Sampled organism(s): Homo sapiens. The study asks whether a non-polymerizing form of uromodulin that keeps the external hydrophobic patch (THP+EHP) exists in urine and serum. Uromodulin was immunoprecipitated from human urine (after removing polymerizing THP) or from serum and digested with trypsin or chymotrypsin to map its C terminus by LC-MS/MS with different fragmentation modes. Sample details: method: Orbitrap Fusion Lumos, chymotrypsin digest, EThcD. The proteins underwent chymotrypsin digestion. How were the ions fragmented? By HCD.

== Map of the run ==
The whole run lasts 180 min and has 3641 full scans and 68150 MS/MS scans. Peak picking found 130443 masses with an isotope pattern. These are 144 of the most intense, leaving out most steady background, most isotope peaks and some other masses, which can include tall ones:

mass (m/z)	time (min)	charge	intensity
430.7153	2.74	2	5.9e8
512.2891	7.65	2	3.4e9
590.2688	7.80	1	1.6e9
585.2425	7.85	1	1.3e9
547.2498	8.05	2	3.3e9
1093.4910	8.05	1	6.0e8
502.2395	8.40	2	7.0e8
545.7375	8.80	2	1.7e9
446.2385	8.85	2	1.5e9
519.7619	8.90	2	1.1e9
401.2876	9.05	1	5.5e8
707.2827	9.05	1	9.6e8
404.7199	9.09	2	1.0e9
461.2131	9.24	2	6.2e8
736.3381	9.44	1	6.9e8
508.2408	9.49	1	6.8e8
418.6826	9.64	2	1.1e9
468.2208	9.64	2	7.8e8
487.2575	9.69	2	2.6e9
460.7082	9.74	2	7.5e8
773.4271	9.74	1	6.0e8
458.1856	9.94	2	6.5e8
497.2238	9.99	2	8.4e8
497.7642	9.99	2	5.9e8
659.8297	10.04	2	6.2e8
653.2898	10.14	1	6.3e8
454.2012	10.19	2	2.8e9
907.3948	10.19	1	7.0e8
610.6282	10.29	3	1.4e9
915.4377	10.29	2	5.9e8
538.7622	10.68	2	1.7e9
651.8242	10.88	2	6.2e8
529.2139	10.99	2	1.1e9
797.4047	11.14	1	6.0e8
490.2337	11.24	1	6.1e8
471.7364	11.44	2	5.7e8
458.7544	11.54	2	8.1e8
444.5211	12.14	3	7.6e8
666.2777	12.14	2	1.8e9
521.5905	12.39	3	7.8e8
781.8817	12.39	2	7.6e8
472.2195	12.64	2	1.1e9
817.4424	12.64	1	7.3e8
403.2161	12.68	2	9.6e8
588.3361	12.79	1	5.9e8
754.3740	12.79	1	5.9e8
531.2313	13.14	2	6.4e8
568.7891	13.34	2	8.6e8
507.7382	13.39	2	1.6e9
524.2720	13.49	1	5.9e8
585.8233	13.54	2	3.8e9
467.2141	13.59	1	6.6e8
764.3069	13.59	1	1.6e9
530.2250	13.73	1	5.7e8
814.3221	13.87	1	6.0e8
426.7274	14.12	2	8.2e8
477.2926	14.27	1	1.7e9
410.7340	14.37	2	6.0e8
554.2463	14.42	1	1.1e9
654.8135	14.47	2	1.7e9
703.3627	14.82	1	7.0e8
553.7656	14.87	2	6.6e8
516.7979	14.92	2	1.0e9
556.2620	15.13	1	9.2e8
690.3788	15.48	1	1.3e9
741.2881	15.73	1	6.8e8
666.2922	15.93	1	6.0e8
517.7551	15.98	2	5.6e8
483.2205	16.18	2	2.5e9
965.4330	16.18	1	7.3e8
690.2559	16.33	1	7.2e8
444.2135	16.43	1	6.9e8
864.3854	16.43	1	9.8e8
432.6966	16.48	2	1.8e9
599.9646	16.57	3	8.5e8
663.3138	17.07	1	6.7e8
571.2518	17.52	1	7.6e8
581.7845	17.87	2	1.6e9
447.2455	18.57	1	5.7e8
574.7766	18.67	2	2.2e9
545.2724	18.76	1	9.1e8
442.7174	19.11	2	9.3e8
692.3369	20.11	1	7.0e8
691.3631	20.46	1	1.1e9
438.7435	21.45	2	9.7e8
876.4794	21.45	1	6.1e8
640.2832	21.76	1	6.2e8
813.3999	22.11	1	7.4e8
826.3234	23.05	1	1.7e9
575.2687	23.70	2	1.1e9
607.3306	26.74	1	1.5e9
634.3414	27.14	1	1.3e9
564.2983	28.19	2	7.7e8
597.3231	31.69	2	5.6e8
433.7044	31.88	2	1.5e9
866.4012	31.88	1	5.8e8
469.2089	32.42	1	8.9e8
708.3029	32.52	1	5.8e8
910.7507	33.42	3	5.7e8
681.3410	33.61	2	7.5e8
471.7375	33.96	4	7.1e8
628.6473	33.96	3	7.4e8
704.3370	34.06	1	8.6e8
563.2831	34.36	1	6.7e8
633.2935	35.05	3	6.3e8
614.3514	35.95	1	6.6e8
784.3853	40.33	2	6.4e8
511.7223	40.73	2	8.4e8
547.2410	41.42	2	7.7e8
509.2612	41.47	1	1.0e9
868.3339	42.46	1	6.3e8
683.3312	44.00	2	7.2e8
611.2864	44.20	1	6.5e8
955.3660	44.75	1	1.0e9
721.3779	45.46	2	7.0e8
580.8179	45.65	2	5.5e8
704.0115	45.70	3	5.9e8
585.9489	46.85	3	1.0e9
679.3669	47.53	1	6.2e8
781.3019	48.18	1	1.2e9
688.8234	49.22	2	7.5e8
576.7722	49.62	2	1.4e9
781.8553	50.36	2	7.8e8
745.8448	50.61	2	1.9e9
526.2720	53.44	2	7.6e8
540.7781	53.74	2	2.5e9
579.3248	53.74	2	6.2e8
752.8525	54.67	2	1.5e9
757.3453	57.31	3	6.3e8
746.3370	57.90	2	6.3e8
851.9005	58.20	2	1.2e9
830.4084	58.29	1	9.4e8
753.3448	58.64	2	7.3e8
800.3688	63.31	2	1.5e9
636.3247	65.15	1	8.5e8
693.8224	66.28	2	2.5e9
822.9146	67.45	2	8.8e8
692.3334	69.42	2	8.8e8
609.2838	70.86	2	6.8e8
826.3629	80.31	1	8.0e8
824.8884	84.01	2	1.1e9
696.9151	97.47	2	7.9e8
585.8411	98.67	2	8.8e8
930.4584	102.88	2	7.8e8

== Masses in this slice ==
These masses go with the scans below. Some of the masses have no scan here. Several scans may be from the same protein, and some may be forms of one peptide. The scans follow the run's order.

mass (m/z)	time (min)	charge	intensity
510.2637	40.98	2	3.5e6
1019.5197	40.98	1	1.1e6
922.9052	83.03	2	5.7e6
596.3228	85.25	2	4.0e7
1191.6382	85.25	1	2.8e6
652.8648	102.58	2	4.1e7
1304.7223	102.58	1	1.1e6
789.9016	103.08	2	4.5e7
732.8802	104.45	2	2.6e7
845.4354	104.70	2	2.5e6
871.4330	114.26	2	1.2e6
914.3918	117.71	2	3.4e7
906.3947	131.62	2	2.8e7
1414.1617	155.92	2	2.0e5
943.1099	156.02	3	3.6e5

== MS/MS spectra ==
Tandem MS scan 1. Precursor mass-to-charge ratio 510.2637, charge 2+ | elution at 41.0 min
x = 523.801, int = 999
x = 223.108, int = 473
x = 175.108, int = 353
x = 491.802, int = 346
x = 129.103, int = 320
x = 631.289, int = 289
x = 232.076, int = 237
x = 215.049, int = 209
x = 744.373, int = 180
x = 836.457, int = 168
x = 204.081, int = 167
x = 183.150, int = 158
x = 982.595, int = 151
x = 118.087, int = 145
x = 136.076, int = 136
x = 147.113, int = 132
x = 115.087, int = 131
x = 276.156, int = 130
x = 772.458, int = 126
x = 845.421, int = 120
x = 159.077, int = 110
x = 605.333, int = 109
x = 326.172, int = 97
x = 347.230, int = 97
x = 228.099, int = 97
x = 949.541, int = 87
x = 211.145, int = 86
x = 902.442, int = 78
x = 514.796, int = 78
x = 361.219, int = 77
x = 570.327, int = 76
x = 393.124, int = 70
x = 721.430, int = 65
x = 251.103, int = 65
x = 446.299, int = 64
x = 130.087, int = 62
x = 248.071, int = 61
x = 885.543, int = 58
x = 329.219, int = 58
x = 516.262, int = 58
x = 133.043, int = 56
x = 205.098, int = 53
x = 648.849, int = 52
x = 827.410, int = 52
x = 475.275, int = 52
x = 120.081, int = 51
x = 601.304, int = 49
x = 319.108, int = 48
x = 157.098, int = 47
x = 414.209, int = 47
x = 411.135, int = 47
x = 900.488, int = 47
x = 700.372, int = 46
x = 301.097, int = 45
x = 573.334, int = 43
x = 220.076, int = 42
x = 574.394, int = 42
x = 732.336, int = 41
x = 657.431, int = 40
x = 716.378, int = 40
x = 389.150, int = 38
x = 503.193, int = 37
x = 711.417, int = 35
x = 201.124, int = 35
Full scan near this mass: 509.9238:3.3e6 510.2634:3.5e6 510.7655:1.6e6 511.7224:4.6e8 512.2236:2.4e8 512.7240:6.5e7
Leading candidate: KNC(+57.02)IDITGV
Reliability: 0.99
Runners-up: none close
Source protein: Vesicular integral-membrane protein VIP36 (LMAN2, Q12907)
Ion assignments:
  118.087 y1
  133.043 Imm-C(cam)
  157.098 y2-H2O
  175.108 y2
  276.156 y3
  414.209 b7-H2O++
  516.262 b4
  631.289 b5
  716.378 a6
  744.373 b6
  827.410 b7-H2O
  845.421 b7
  902.442 b8

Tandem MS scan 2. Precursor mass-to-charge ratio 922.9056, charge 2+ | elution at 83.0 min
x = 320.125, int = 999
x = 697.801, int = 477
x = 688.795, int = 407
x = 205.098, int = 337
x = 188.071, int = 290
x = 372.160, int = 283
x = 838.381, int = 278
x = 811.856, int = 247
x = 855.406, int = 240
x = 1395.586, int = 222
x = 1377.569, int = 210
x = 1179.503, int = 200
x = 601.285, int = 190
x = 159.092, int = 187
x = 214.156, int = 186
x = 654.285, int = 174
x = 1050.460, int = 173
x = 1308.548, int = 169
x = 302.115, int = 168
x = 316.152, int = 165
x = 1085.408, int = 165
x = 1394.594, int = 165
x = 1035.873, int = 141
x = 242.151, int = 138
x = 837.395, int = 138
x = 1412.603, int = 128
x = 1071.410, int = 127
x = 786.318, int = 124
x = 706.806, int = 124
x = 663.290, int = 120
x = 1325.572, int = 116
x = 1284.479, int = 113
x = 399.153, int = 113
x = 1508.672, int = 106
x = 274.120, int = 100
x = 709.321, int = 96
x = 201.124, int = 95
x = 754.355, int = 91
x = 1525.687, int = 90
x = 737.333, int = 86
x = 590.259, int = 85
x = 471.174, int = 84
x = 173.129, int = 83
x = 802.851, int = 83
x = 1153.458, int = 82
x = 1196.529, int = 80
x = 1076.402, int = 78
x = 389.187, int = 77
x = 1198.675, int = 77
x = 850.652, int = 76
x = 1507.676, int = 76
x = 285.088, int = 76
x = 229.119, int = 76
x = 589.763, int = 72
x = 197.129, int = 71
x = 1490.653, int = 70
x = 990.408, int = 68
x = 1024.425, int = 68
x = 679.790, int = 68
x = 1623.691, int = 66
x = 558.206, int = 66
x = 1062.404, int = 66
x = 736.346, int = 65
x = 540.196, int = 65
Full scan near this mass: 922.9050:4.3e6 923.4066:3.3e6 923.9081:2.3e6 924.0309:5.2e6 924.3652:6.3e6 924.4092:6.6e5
Leading candidate: QLM(+15.99)VEHTPDEESIDW
Reliability: 0.99
Runners-up: none close
Source protein: Vesicular integral-membrane protein VIP36 (LMAN2, Q12907)
Ion assignments:
  159.092 Imm-W
  173.129 int SI-CO
  201.124 int SI
  205.098 y1
  214.156 a2
  229.119 int VE
  242.151 b2
  302.115 y2-H2O
  316.152 int SID
  320.125 y2
  372.160 b3-NH3
  389.187 b3
  471.174 int PDEE
  558.206 int PDEES
  589.763 b10-H2O++
  590.259 b10-NH3++
  654.285 b11-H2O++
  663.290 b11++
  697.801 b12-H2O++
  706.806 b12++
  736.346 b6-H2O
  737.333 b6-NH3
  754.355 b6
  811.856 b14-H2O++
  837.395 b7-H2O
  838.381 b7-NH3
  855.406 b7
  990.408 y8
  1050.460 b9-NH3
  1179.503 b10-NH3
  1196.529 b10
  1308.548 b11-NH3
  1325.572 b11
  1394.594 b12-H2O
  1395.586 b12-NH3
  1412.603 b12
  1507.676 b13-H2O
  1508.672 b13-NH3
  1525.687 b13
  1623.691 b14-NH3

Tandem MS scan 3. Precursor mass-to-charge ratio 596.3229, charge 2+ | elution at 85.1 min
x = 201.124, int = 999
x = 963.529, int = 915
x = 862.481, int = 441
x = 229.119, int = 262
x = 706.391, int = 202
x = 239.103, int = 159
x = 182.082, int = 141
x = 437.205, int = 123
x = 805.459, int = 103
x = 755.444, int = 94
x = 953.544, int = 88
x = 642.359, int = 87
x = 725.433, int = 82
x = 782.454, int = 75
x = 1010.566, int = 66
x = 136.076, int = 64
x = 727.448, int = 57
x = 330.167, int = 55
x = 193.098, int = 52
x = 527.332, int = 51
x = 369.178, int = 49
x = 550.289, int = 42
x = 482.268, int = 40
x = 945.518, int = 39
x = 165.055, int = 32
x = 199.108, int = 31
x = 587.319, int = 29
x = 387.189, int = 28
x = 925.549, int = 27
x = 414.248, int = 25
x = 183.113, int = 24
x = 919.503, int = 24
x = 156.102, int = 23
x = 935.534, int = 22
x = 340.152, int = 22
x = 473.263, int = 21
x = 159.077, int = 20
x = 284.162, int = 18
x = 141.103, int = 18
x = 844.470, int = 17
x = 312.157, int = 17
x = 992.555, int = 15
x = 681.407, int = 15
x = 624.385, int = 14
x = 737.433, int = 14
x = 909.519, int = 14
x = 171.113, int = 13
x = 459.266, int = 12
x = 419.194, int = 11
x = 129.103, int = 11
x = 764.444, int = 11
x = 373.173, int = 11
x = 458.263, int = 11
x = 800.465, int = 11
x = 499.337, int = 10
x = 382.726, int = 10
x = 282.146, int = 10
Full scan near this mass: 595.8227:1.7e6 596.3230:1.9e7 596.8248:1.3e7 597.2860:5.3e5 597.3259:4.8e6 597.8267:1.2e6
Leading candidate: DITGVRLPTGY
Reliability: 0.99
Runners-up: none close
Source protein: Vesicular integral-membrane protein VIP36 (LMAN2, Q12907)
Ion assignments:
  136.076 Imm-Y
  159.077 int TG
  171.113 int PT-CO
  182.082 y1
  199.108 int PT
  201.124 a2
  229.119 b2
  239.103 y2
  312.157 b3-H2O
  330.167 b3
  340.152 y3
  369.178 b4-H2O
  387.189 b4
  414.248 int TGVR
  419.194 y4-H2O
  437.205 y4
  473.263 y9-H2O++
  482.268 y9++
  550.289 y5
  587.319 p-H2O++
  642.359 b6
  706.391 y6
  727.448 a7
  737.433 b7-H2O
  755.444 b7
  805.459 y7
  844.470 y8-H2O
  862.481 y8
  925.549 a9
  935.534 b9-H2O
  945.518 y9-H2O
  953.544 b9
  963.529 y9
  992.555 b10-H2O
  1010.566 b10

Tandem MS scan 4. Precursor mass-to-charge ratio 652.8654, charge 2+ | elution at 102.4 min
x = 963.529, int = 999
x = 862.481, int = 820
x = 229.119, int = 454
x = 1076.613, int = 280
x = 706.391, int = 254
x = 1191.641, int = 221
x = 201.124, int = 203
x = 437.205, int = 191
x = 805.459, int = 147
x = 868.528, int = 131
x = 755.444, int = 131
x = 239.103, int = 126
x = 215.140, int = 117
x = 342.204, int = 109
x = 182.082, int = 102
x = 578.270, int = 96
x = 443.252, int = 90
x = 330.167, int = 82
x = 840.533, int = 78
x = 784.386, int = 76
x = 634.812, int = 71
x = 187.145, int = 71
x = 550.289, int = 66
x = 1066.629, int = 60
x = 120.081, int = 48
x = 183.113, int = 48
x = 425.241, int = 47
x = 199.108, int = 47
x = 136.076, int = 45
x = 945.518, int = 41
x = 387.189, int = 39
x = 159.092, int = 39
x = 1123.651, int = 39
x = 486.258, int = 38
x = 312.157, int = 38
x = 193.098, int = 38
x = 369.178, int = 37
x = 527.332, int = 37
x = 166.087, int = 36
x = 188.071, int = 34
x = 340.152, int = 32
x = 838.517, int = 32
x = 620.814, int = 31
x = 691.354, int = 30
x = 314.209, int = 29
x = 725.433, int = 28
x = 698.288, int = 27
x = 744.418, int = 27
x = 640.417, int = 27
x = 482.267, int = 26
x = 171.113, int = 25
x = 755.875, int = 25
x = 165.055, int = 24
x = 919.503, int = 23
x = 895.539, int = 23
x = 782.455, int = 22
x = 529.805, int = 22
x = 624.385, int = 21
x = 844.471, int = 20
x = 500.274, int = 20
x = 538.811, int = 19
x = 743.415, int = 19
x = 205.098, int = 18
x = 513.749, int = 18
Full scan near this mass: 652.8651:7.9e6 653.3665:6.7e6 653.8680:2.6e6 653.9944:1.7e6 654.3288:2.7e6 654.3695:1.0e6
Against scan 3, this peptide measures about 113.09 Da heavier. The peaks in common include that scan's y3, y4, y5, y6, y7, y8, y9 and y9++. Moved by the same mass: scan 3's b2 to 342.204 (b3 here), b3 to 443.252 (b4 here), b4 to 500.274 (b5 here), b6 to 755.444 (b7 here), b7 to 868.528 (b8 here).
Leading candidate: IDITGVRLPTGY
Reliability: 0.99
Runners-up: none close
Source protein: Vesicular integral-membrane protein VIP36 (LMAN2, Q12907)
Ion assignments:
  136.076 Imm-Y
  171.113 int PT-CO
  182.082 y1
  187.145 int IT-CO
  199.108 int PT
  201.124 a2
  215.140 int IT
  229.119 b2
  239.103 y2
  312.157 int DIT-H2O
  314.209 a3
  330.167 int DIT
  340.152 y3
  342.204 b3
  387.189 int DITG
  425.241 b4-H2O
  437.205 y4
  443.252 b4
  482.267 y9++
  500.274 b5
  529.805 y10-H2O++
  538.811 y10++
  550.289 y5
  706.391 y6
  755.444 b7
  805.459 y7
  840.533 a8
  844.471 y8-H2O
  862.481 y8
  868.528 b8
  945.518 y9-H2O
  963.529 y9
  1066.629 b10
  1076.613 y10
  1123.651 b11
  1191.641 y11

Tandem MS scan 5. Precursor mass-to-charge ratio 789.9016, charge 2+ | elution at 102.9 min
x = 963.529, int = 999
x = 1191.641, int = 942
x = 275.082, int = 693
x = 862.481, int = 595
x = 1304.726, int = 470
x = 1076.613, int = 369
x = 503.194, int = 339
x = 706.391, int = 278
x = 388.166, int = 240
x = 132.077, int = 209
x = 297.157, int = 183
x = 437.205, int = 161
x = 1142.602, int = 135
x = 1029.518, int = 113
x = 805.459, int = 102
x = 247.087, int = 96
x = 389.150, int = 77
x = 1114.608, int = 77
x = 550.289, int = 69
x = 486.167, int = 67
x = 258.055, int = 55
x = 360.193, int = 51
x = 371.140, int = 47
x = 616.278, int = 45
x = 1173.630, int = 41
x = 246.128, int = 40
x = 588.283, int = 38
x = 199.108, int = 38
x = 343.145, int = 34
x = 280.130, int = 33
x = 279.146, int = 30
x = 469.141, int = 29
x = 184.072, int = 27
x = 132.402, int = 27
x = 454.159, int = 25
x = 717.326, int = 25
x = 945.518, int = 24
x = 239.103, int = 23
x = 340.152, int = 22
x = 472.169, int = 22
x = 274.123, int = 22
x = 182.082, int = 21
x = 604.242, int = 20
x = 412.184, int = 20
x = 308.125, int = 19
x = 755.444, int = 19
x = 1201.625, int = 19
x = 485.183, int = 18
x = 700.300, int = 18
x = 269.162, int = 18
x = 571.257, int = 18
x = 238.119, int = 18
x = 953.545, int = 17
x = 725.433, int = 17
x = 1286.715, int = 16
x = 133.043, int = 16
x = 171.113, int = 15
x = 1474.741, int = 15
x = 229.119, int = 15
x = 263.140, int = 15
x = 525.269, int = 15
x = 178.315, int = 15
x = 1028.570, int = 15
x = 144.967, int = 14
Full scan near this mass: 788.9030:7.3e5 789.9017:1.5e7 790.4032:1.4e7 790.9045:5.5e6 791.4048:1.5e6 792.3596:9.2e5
Against scan 4, this peptide measures about 274.07 Da heavier. Shared peaks include that scan's y4, y5, y6, y7, y8, y9, y10 and y11. Moved by the same mass: scan 4's b2 to 503.194 (b4 here), b3 to 616.278 (b5 here), b4 to 717.326 (b6 here), b7 to 1029.518 (b9 here), b8 to 1142.602 (b10 here).
Leading candidate: NC(+57.02)IDITGVRLPTGY
Reliability: 0.99
Runners-up: none close
Source protein: Vesicular integral-membrane protein VIP36 (LMAN2, Q12907)
Ion assignments:
  133.043 Imm-C(cam)
  171.113 int PT-CO
  182.082 y1
  199.108 int PT
  229.119 int ID
  239.103 y2
  246.128 int C(+57.02)I-CO
  247.087 a2
  258.055 b2-NH3
  274.123 int C(+57.02)I
  275.082 b2
  340.152 y3
  371.140 b3-NH3
  388.166 b3
  389.150 int C(+57.02)ID
  437.205 y4
  485.183 b4-H2O
  486.167 b4-NH3
  503.194 b4
  550.289 y5
  588.283 a5
  616.278 b5
  700.300 b6-NH3
  706.391 y6
  717.326 b6
  805.459 y7
  862.481 y8
  945.518 y9-H2O
  963.529 y9
  1029.518 b9
  1076.613 y10
  1114.608 a10
  1142.602 b10
  1173.630 y11-H2O
  1191.641 y11
  1286.715 y12-H2O
  1304.726 y12

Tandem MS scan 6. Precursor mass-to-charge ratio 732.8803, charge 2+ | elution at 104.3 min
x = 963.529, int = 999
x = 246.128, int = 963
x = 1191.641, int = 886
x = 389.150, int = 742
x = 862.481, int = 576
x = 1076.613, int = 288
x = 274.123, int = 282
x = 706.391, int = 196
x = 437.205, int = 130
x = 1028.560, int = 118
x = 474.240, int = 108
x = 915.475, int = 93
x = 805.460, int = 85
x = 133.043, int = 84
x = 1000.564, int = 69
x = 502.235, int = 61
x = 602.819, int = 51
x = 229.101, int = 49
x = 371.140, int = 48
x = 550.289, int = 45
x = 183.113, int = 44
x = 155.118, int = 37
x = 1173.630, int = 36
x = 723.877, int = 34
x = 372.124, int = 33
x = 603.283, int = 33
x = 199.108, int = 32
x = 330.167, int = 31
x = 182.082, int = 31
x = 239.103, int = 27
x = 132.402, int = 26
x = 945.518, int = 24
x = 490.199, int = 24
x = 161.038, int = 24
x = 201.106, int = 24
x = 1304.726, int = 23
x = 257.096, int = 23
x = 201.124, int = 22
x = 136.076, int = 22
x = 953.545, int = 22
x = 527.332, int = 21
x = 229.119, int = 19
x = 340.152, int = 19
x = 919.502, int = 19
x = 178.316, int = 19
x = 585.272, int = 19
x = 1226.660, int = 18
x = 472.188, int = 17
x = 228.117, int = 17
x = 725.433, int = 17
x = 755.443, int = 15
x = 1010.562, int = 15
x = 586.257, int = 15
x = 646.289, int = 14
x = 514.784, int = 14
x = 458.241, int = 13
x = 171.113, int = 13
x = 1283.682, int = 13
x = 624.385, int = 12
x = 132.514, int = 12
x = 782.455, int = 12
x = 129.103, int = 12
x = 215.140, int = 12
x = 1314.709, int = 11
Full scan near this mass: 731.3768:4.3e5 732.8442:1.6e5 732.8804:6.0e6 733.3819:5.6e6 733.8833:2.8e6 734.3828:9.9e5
Against scan 5, the neutral mass is about 114.04 Da lighter. The peaks in common include that scan's y5, y6, y7, y8, y9, y10, y11 and y12. Shifted by that mass: scan 5's b3 to 274.123 (b2 here), b4 to 389.150 (b3 here), b5 to 502.235 (b4 here), b6 to 603.283 (b5 here), b9 to 915.475 (b8 here).
Leading candidate: C(+57.02)IDITGVRLPTGY
Reliability: 0.99
Runners-up: none close
Source protein: Vesicular integral-membrane protein VIP36 (LMAN2, Q12907)
Ion assignments:
  133.043 a1
  136.076 Imm-Y
  171.113 int PT-CO
  182.082 y1
  199.108 int PT
  201.124 int ID-CO
  215.140 int IT
  229.119 int ID
  239.103 y2
  246.128 a2
  274.123 b2
  330.167 int DIT
  340.152 y3
  371.140 b3-H2O
  389.150 b3
  437.205 y4
  458.241 b8++
  474.240 a4
  502.235 b4
  514.784 b9++
  550.289 y5
  585.272 b5-H2O
  603.283 b5
  706.391 y6
  723.877 p-H2O++
  805.460 y7
  862.481 y8
  915.475 b8
  945.518 y9-H2O
  963.529 y9
  1000.564 a9
  1028.560 b9
  1076.613 y10
  1173.630 y11-H2O
  1191.641 y11
  1226.660 b11
  1283.682 b12
  1304.726 y12

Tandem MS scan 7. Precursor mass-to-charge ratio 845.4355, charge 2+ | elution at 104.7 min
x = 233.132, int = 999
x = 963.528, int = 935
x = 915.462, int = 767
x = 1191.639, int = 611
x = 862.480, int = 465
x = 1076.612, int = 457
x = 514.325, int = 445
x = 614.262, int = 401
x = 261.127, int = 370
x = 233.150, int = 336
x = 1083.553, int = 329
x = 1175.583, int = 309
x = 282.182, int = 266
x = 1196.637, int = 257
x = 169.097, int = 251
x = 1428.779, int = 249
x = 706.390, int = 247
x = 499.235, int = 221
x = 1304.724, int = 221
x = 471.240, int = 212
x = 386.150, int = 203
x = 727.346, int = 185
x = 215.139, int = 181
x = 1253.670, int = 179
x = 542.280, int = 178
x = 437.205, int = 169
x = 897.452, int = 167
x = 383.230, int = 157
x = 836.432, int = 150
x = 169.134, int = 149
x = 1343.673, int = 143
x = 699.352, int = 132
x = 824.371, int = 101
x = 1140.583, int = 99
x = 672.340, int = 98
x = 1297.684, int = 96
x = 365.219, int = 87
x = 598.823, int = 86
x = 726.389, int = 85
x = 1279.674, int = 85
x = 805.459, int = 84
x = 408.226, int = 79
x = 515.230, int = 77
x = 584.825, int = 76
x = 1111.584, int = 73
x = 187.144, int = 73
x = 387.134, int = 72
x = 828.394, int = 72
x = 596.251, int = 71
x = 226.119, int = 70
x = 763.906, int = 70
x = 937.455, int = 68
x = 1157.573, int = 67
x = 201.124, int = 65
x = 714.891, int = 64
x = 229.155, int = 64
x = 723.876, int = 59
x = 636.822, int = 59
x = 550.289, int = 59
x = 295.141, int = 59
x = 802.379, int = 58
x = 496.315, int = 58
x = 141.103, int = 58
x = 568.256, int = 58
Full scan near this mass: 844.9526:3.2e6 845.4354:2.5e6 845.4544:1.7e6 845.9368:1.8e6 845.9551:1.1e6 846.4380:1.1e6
Relative to scan 5, the neutral mass is about 111.07 Da heavier. The peaks in common include scan 5's y5, y6, y7, y8, y9, y10, y11 and y12. Moved by the same mass: that scan's b2 to 386.150 (b3 here), b3 to 499.235 (b4 here), b4 to 614.262 (b5 here), b5 to 727.346 (b6 here), b6 to 828.394 (b7 here).
Leading candidate: KN(-17.03)C(+57.02)IDITGVRLPTGY
Reliability: 0.65
Runners-up: none close
Source protein: Vesicular integral-membrane protein VIP36 (LMAN2, Q12907), if the peptide is right
Ion assignments:
  226.119 b2
  386.150 b3
  437.205 y4
  471.240 a4
  499.235 b4
  550.289 y5
  596.251 b5-H2O
  614.262 b5
  699.352 a6
  706.390 y6
  723.876 y13-H2O++
  726.389 b13++
  727.346 b6
  805.459 y7
  828.394 b7
  836.432 p-H2O++
  862.480 y8
  963.528 y9
  1076.612 y10
  1140.583 b10
  1191.639 y11
  1253.670 b11
  1304.724 y12

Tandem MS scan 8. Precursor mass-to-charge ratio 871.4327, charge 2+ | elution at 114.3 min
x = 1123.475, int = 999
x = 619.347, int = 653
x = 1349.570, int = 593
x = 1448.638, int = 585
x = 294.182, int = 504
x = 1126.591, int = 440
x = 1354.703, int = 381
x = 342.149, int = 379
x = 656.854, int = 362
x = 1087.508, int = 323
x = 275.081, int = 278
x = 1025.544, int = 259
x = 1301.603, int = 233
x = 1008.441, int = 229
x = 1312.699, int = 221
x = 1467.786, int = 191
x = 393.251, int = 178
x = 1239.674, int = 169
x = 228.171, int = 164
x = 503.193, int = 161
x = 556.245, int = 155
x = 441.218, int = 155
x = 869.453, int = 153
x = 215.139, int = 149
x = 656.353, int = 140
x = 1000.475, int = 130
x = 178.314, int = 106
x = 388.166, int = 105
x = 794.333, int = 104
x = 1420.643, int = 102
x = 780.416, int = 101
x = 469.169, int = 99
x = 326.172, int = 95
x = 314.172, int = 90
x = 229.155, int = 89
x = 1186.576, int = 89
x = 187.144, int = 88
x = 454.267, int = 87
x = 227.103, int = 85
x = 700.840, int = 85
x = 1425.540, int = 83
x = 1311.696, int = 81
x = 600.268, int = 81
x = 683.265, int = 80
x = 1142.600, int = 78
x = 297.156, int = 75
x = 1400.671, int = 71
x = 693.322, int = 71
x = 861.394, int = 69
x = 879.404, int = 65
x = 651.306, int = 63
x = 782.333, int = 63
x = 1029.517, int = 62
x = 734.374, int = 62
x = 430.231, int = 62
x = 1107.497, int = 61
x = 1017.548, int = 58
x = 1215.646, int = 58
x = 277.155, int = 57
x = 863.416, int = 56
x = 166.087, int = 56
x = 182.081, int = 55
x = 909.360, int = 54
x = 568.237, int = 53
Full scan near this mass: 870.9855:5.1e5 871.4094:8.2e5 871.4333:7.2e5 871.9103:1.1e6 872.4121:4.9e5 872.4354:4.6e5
Relative to scan 5, this peptide measures about 163.06 Da heavier. Recurring here: scan 5's b2, b3, b4, b9, b10 and y1. Moved by the same mass: that scan's y4 to 600.268 (y5 here), y6 to 869.453 (y7 here), y8 to 1025.544 (y9 here), y9 to 1126.591 (y10 here), y11 to 1354.703 (y12 here).
Leading candidate: NC(+57.02)IDITGVRLPTGYY
Reliability: 0.99
Runners-up: none close
Source protein: Vesicular integral-membrane protein VIP36 (LMAN2, Q12907)
Ion assignments:
  182.081 y1
  275.081 b2
  388.166 b3
  503.193 b4
  600.268 y5
  869.453 y7
  1025.544 y9
  1029.517 b9
  1126.591 y10
  1142.600 b10
  1354.703 y12
  1467.786 y13

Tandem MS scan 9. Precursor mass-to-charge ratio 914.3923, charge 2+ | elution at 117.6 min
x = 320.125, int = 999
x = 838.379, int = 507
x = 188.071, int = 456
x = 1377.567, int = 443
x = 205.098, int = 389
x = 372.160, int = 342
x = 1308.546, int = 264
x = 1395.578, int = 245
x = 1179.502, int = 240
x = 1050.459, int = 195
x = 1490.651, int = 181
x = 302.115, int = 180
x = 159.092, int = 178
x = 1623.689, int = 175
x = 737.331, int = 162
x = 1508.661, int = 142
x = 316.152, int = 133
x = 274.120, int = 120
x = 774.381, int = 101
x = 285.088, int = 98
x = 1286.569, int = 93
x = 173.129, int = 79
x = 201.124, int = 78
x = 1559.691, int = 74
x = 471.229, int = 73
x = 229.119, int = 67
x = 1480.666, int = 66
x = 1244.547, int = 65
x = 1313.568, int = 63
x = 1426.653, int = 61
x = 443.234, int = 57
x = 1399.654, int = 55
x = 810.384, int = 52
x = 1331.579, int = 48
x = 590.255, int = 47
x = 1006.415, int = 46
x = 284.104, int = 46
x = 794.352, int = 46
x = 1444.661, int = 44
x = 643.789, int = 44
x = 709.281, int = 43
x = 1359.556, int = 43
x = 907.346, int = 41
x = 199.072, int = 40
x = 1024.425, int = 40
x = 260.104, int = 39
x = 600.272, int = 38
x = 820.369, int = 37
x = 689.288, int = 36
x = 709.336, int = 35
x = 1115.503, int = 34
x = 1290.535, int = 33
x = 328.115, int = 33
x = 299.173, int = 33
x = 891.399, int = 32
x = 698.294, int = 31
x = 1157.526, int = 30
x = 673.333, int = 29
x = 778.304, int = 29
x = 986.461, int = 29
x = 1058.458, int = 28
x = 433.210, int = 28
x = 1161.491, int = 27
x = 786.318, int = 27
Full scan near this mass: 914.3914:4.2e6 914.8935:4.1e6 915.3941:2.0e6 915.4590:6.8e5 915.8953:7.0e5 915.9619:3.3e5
Relative to scan 2, the neutral mass is about 17.03 Da lighter. The peaks in common include that scan's y1 and y2. Shifted by that mass: scan 2's b3 to 372.160, b6 to 737.331, b7 to 838.379, b10 to 1179.502, b11 to 1308.546.
Leading candidate: (-17.03)-QLM(+15.99)VEHTPDEESIDW
Reliability: 0.99
Runners-up: none close
Source protein: Vesicular integral-membrane protein VIP36 (LMAN2, Q12907)
Ion assignments:
  159.092 Imm-W
  173.129 int SI-CO
  201.124 int SI
  205.098 y1
  229.119 int VE
  302.115 y2-H2O
  316.152 int SID
  320.125 y2
  372.160 b3
  433.210 y3
  443.234 a4
  471.229 b4
  590.255 b10++
  600.272 b5
  673.333 b6-CH4SO
  689.288 b12-H2O++
  698.294 b12++
  709.336 a6
  737.331 b6
  774.381 b7-CH4SO
  810.384 a7
  820.369 b7-H2O
  838.379 b7
  986.461 b9-CH4SO
  1050.459 b9
  1115.503 b10-CH4SO
  1161.491 b10-H2O
  1179.502 b10
  1244.547 b11-CH4SO
  1290.535 b11-H2O
  1308.546 b11
  1331.579 b12-CH4SO
  1377.567 b12-H2O
  1395.578 b12
  1444.661 b13-CH4SO
  1480.666 a13
  1490.651 b13-H2O
  1508.661 b13
  1559.691 b14-CH4SO
  1623.689 b14
Probable co-eluting peptide: NAGALHYSDEVEIIQGL/2 at m/z 914.96, with b10 1058.458, b11 1157.526, b12 1286.569, b13 1399.654

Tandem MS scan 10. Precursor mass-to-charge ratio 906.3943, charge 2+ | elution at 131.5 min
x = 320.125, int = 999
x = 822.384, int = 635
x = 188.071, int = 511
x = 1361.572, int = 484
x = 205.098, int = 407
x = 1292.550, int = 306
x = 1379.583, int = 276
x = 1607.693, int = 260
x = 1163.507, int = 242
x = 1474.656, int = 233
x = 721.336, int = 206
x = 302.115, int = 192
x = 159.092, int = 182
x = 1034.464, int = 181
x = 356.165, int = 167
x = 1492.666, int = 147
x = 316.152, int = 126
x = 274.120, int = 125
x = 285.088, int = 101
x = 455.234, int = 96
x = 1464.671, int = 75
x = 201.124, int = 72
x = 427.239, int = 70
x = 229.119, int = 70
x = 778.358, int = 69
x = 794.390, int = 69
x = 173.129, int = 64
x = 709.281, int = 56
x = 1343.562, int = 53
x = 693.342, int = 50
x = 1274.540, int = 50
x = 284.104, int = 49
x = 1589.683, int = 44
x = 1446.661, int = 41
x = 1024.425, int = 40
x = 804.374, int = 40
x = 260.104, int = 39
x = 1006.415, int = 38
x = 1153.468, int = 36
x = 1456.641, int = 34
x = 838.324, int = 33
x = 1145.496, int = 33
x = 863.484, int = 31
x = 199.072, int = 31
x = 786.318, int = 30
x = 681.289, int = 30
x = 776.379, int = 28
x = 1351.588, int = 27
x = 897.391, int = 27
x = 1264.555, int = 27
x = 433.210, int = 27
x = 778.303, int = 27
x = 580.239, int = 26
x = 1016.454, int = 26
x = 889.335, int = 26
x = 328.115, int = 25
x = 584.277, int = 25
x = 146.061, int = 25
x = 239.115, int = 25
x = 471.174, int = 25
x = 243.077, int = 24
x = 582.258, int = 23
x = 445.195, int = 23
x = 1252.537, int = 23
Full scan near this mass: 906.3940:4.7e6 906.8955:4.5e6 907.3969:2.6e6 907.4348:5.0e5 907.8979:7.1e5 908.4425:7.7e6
Compared with scan 9, the neutral mass is about 16.00 Da lighter. Recurring here: that scan's y1, y2 and y3. Moved by the same mass: scan 9's b3 to 356.165, b4 to 455.234, b5 to 584.277, b6 to 721.336, b7 to 822.384.
Leading candidate: (-17.03)-QLMVEHTPDEESIDW
Reliability: 0.99
Runners-up: none close
Source protein: Vesicular integral-membrane protein VIP36 (LMAN2, Q12907)
Ion assignments:
  159.092 Imm-W
  173.129 int SI-CO
  201.124 int SI
  205.098 y1
  229.119 int VE
  239.115 int HT
  302.115 y2-H2O
  316.152 int SID
  320.125 y2
  356.165 b3
  427.239 a4
  433.210 y3
  445.195 int ESID
  455.234 b4
  471.174 int PDEE
  582.258 b10++
  584.277 b5
  681.289 b12-H2O++
  693.342 a6
  721.336 b6
  794.390 a7
  804.374 b7-H2O
  822.384 b7
  897.391 p-H2O++
  1016.454 b9-H2O
  1034.464 b9
  1145.496 b10-H2O
  1163.507 b10
  1264.555 a11
  1274.540 b11-H2O
  1292.550 b11
  1351.588 a12
  1361.572 b12-H2O
  1379.583 b12
  1456.641 y12
  1464.671 a13
  1474.656 b13-H2O
  1492.666 b13
  1589.683 b14-H2O
  1607.693 b14

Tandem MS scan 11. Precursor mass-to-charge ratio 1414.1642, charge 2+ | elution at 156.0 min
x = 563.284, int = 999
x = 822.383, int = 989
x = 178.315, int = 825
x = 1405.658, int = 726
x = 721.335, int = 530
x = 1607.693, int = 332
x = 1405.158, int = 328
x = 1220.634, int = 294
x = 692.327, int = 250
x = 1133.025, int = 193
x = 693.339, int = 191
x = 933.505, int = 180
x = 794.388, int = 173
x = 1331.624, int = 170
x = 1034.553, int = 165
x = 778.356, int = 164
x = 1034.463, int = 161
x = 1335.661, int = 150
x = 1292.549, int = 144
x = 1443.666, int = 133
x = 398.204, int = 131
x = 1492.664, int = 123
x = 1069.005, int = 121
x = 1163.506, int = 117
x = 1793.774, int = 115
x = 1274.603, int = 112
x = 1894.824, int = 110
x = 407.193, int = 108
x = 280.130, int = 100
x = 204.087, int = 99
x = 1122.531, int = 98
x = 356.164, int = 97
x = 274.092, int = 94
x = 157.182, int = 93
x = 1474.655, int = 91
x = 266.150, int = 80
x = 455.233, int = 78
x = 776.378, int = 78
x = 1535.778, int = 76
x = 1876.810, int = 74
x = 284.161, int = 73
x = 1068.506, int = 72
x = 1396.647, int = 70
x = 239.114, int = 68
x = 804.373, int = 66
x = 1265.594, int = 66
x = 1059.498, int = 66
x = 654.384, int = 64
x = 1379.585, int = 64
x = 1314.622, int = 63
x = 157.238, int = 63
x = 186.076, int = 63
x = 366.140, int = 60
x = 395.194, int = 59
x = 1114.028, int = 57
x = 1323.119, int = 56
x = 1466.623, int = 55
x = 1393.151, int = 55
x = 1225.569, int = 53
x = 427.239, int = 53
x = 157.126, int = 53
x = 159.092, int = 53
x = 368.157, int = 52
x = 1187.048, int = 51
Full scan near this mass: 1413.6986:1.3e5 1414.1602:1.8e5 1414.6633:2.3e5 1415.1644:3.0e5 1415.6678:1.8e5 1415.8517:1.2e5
Compared with scan 10, the neutral mass is about 1015.54 Da heavier. Recurring here: that scan's b6, b7, b9, b10, b11, b12, b13 and b14. Shifted by that mass: that scan's y1 to 1220.634 (y10 here), y2 to 1335.661 (y11 here).
Leading candidate: (-17.03)-QLMVEHTPDEESIDWTKIEPSVNF
Reliability: 0.99
Runners-up: none close
Source protein: Vesicular integral-membrane protein VIP36 (LMAN2, Q12907)
Ion assignments:
  159.092 Imm-W
  239.114 int HT
  266.150 int PSV-H2O
  280.130 y2
  284.161 int PSV
  356.164 b3
  368.157 int EHT
  398.204 int PSVN
  427.239 a4
  455.233 b4
  563.284 y5
  692.327 y6
  693.339 a6
  721.335 b6
  794.388 a7
  804.373 b7-H2O
  822.383 b7
  933.505 y8
  1034.463 b9
  1034.553 y9
  1059.498 b18-H2O++
  1068.506 b18++
  1069.005 b18++ iso1
  1122.531 y19++
  1133.025 b19++
  1163.506 b10
  1187.048 y20++
  1220.634 y10
  1265.594 b22-H2O++
  1274.603 b22++
  1292.549 b11
  1323.119 b23-NH3++
  1331.624 b23++
  1335.661 y11
  1379.585 b12
  1405.158 p-H2O++
  1405.658 p-NH3++
  1474.655 b13-H2O
  1492.664 b13
  1535.778 y13
  1607.693 b14
  1793.774 b15
  1876.810 b16-H2O
  1894.824 b16

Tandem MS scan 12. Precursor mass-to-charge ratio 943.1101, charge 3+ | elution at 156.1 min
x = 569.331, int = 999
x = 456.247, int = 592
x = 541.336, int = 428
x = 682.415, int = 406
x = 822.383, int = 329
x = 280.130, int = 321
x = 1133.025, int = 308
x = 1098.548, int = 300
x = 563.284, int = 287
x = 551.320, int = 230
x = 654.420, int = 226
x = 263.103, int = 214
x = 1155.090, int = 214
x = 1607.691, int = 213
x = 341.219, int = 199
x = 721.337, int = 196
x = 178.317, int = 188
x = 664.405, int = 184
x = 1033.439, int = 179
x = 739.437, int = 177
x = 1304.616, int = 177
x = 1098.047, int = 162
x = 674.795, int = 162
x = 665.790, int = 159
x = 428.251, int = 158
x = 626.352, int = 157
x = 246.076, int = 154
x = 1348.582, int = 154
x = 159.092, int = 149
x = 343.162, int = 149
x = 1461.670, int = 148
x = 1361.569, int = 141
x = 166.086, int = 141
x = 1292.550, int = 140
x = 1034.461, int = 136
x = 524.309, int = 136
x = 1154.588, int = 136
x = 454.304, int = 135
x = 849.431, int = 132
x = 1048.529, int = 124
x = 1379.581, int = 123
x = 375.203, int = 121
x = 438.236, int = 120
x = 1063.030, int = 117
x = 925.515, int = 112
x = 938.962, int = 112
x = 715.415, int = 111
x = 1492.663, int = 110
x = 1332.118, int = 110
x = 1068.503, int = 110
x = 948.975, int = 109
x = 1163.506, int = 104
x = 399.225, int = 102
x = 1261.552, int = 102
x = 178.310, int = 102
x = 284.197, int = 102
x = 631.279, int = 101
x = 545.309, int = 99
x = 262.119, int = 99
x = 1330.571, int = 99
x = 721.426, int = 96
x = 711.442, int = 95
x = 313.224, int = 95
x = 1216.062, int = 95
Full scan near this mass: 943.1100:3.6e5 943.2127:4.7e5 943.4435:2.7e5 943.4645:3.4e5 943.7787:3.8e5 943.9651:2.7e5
Same neutral mass as scan 11, in a different charge state and at about the same time. The peaks in common include that scan's b11, b12, b13, b14, b18++, b19++, y2 and y5.
Leading candidate: (-17.03)-QLMVEHTPDEESIDWTKIEPSVNF
Reliability: 0.99
Runners-up: none close
Source protein: Vesicular integral-membrane protein VIP36 (LMAN2, Q12907)
Ion assignments:
  159.092 Imm-W
  166.086 y1
  262.119 y2-H2O
  263.103 y2-NH3
  280.130 y2
  563.284 y5
  721.337 b6
  822.383 b7
  1034.461 b9
  1068.503 b18++
  1133.025 b19++
  1163.506 b10
  1216.062 b21-H2O++
  1292.550 b11
  1361.569 b12-H2O
  1379.581 b12
  1492.663 b13
  1607.691 b14

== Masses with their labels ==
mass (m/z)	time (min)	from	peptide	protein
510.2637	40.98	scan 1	KNC(+57.02)IDITGV	LMAN2
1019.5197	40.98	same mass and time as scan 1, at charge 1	KNC(+57.02)IDITGV	LMAN2
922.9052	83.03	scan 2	QLM(+15.99)VEHTPDEESIDW	LMAN2
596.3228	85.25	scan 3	DITGVRLPTGY	LMAN2
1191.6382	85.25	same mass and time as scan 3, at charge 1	DITGVRLPTGY	LMAN2
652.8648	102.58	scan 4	IDITGVRLPTGY	LMAN2
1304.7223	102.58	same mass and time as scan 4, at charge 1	IDITGVRLPTGY	LMAN2
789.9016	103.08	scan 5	NC(+57.02)IDITGVRLPTGY	LMAN2
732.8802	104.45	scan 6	C(+57.02)IDITGVRLPTGY	LMAN2
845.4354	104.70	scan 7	KN(-17.03)C(+57.02)IDITGVRLPTGY (uncertain)	LMAN2, if the peptide is right
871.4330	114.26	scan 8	NC(+57.02)IDITGVRLPTGYY	LMAN2
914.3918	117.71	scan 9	(-17.03)-QLM(+15.99)VEHTPDEESIDW	LMAN2
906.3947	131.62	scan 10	(-17.03)-QLMVEHTPDEESIDW	LMAN2
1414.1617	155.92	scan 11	(-17.03)-QLMVEHTPDEESIDWTKIEPSVNF	LMAN2
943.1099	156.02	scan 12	(-17.03)-QLMVEHTPDEESIDWTKIEPSVNF	LMAN2

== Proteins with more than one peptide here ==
- Scans 1, 2, 3, 4, 5, 6, 8, 9, 10, 11 and 12: 8 peptides of Vesicular integral-membrane protein VIP36 (LMAN2, Q12907). These scans cover residues 237-252 and 275-298 of its 356 residues. Scan 7 may belong here too.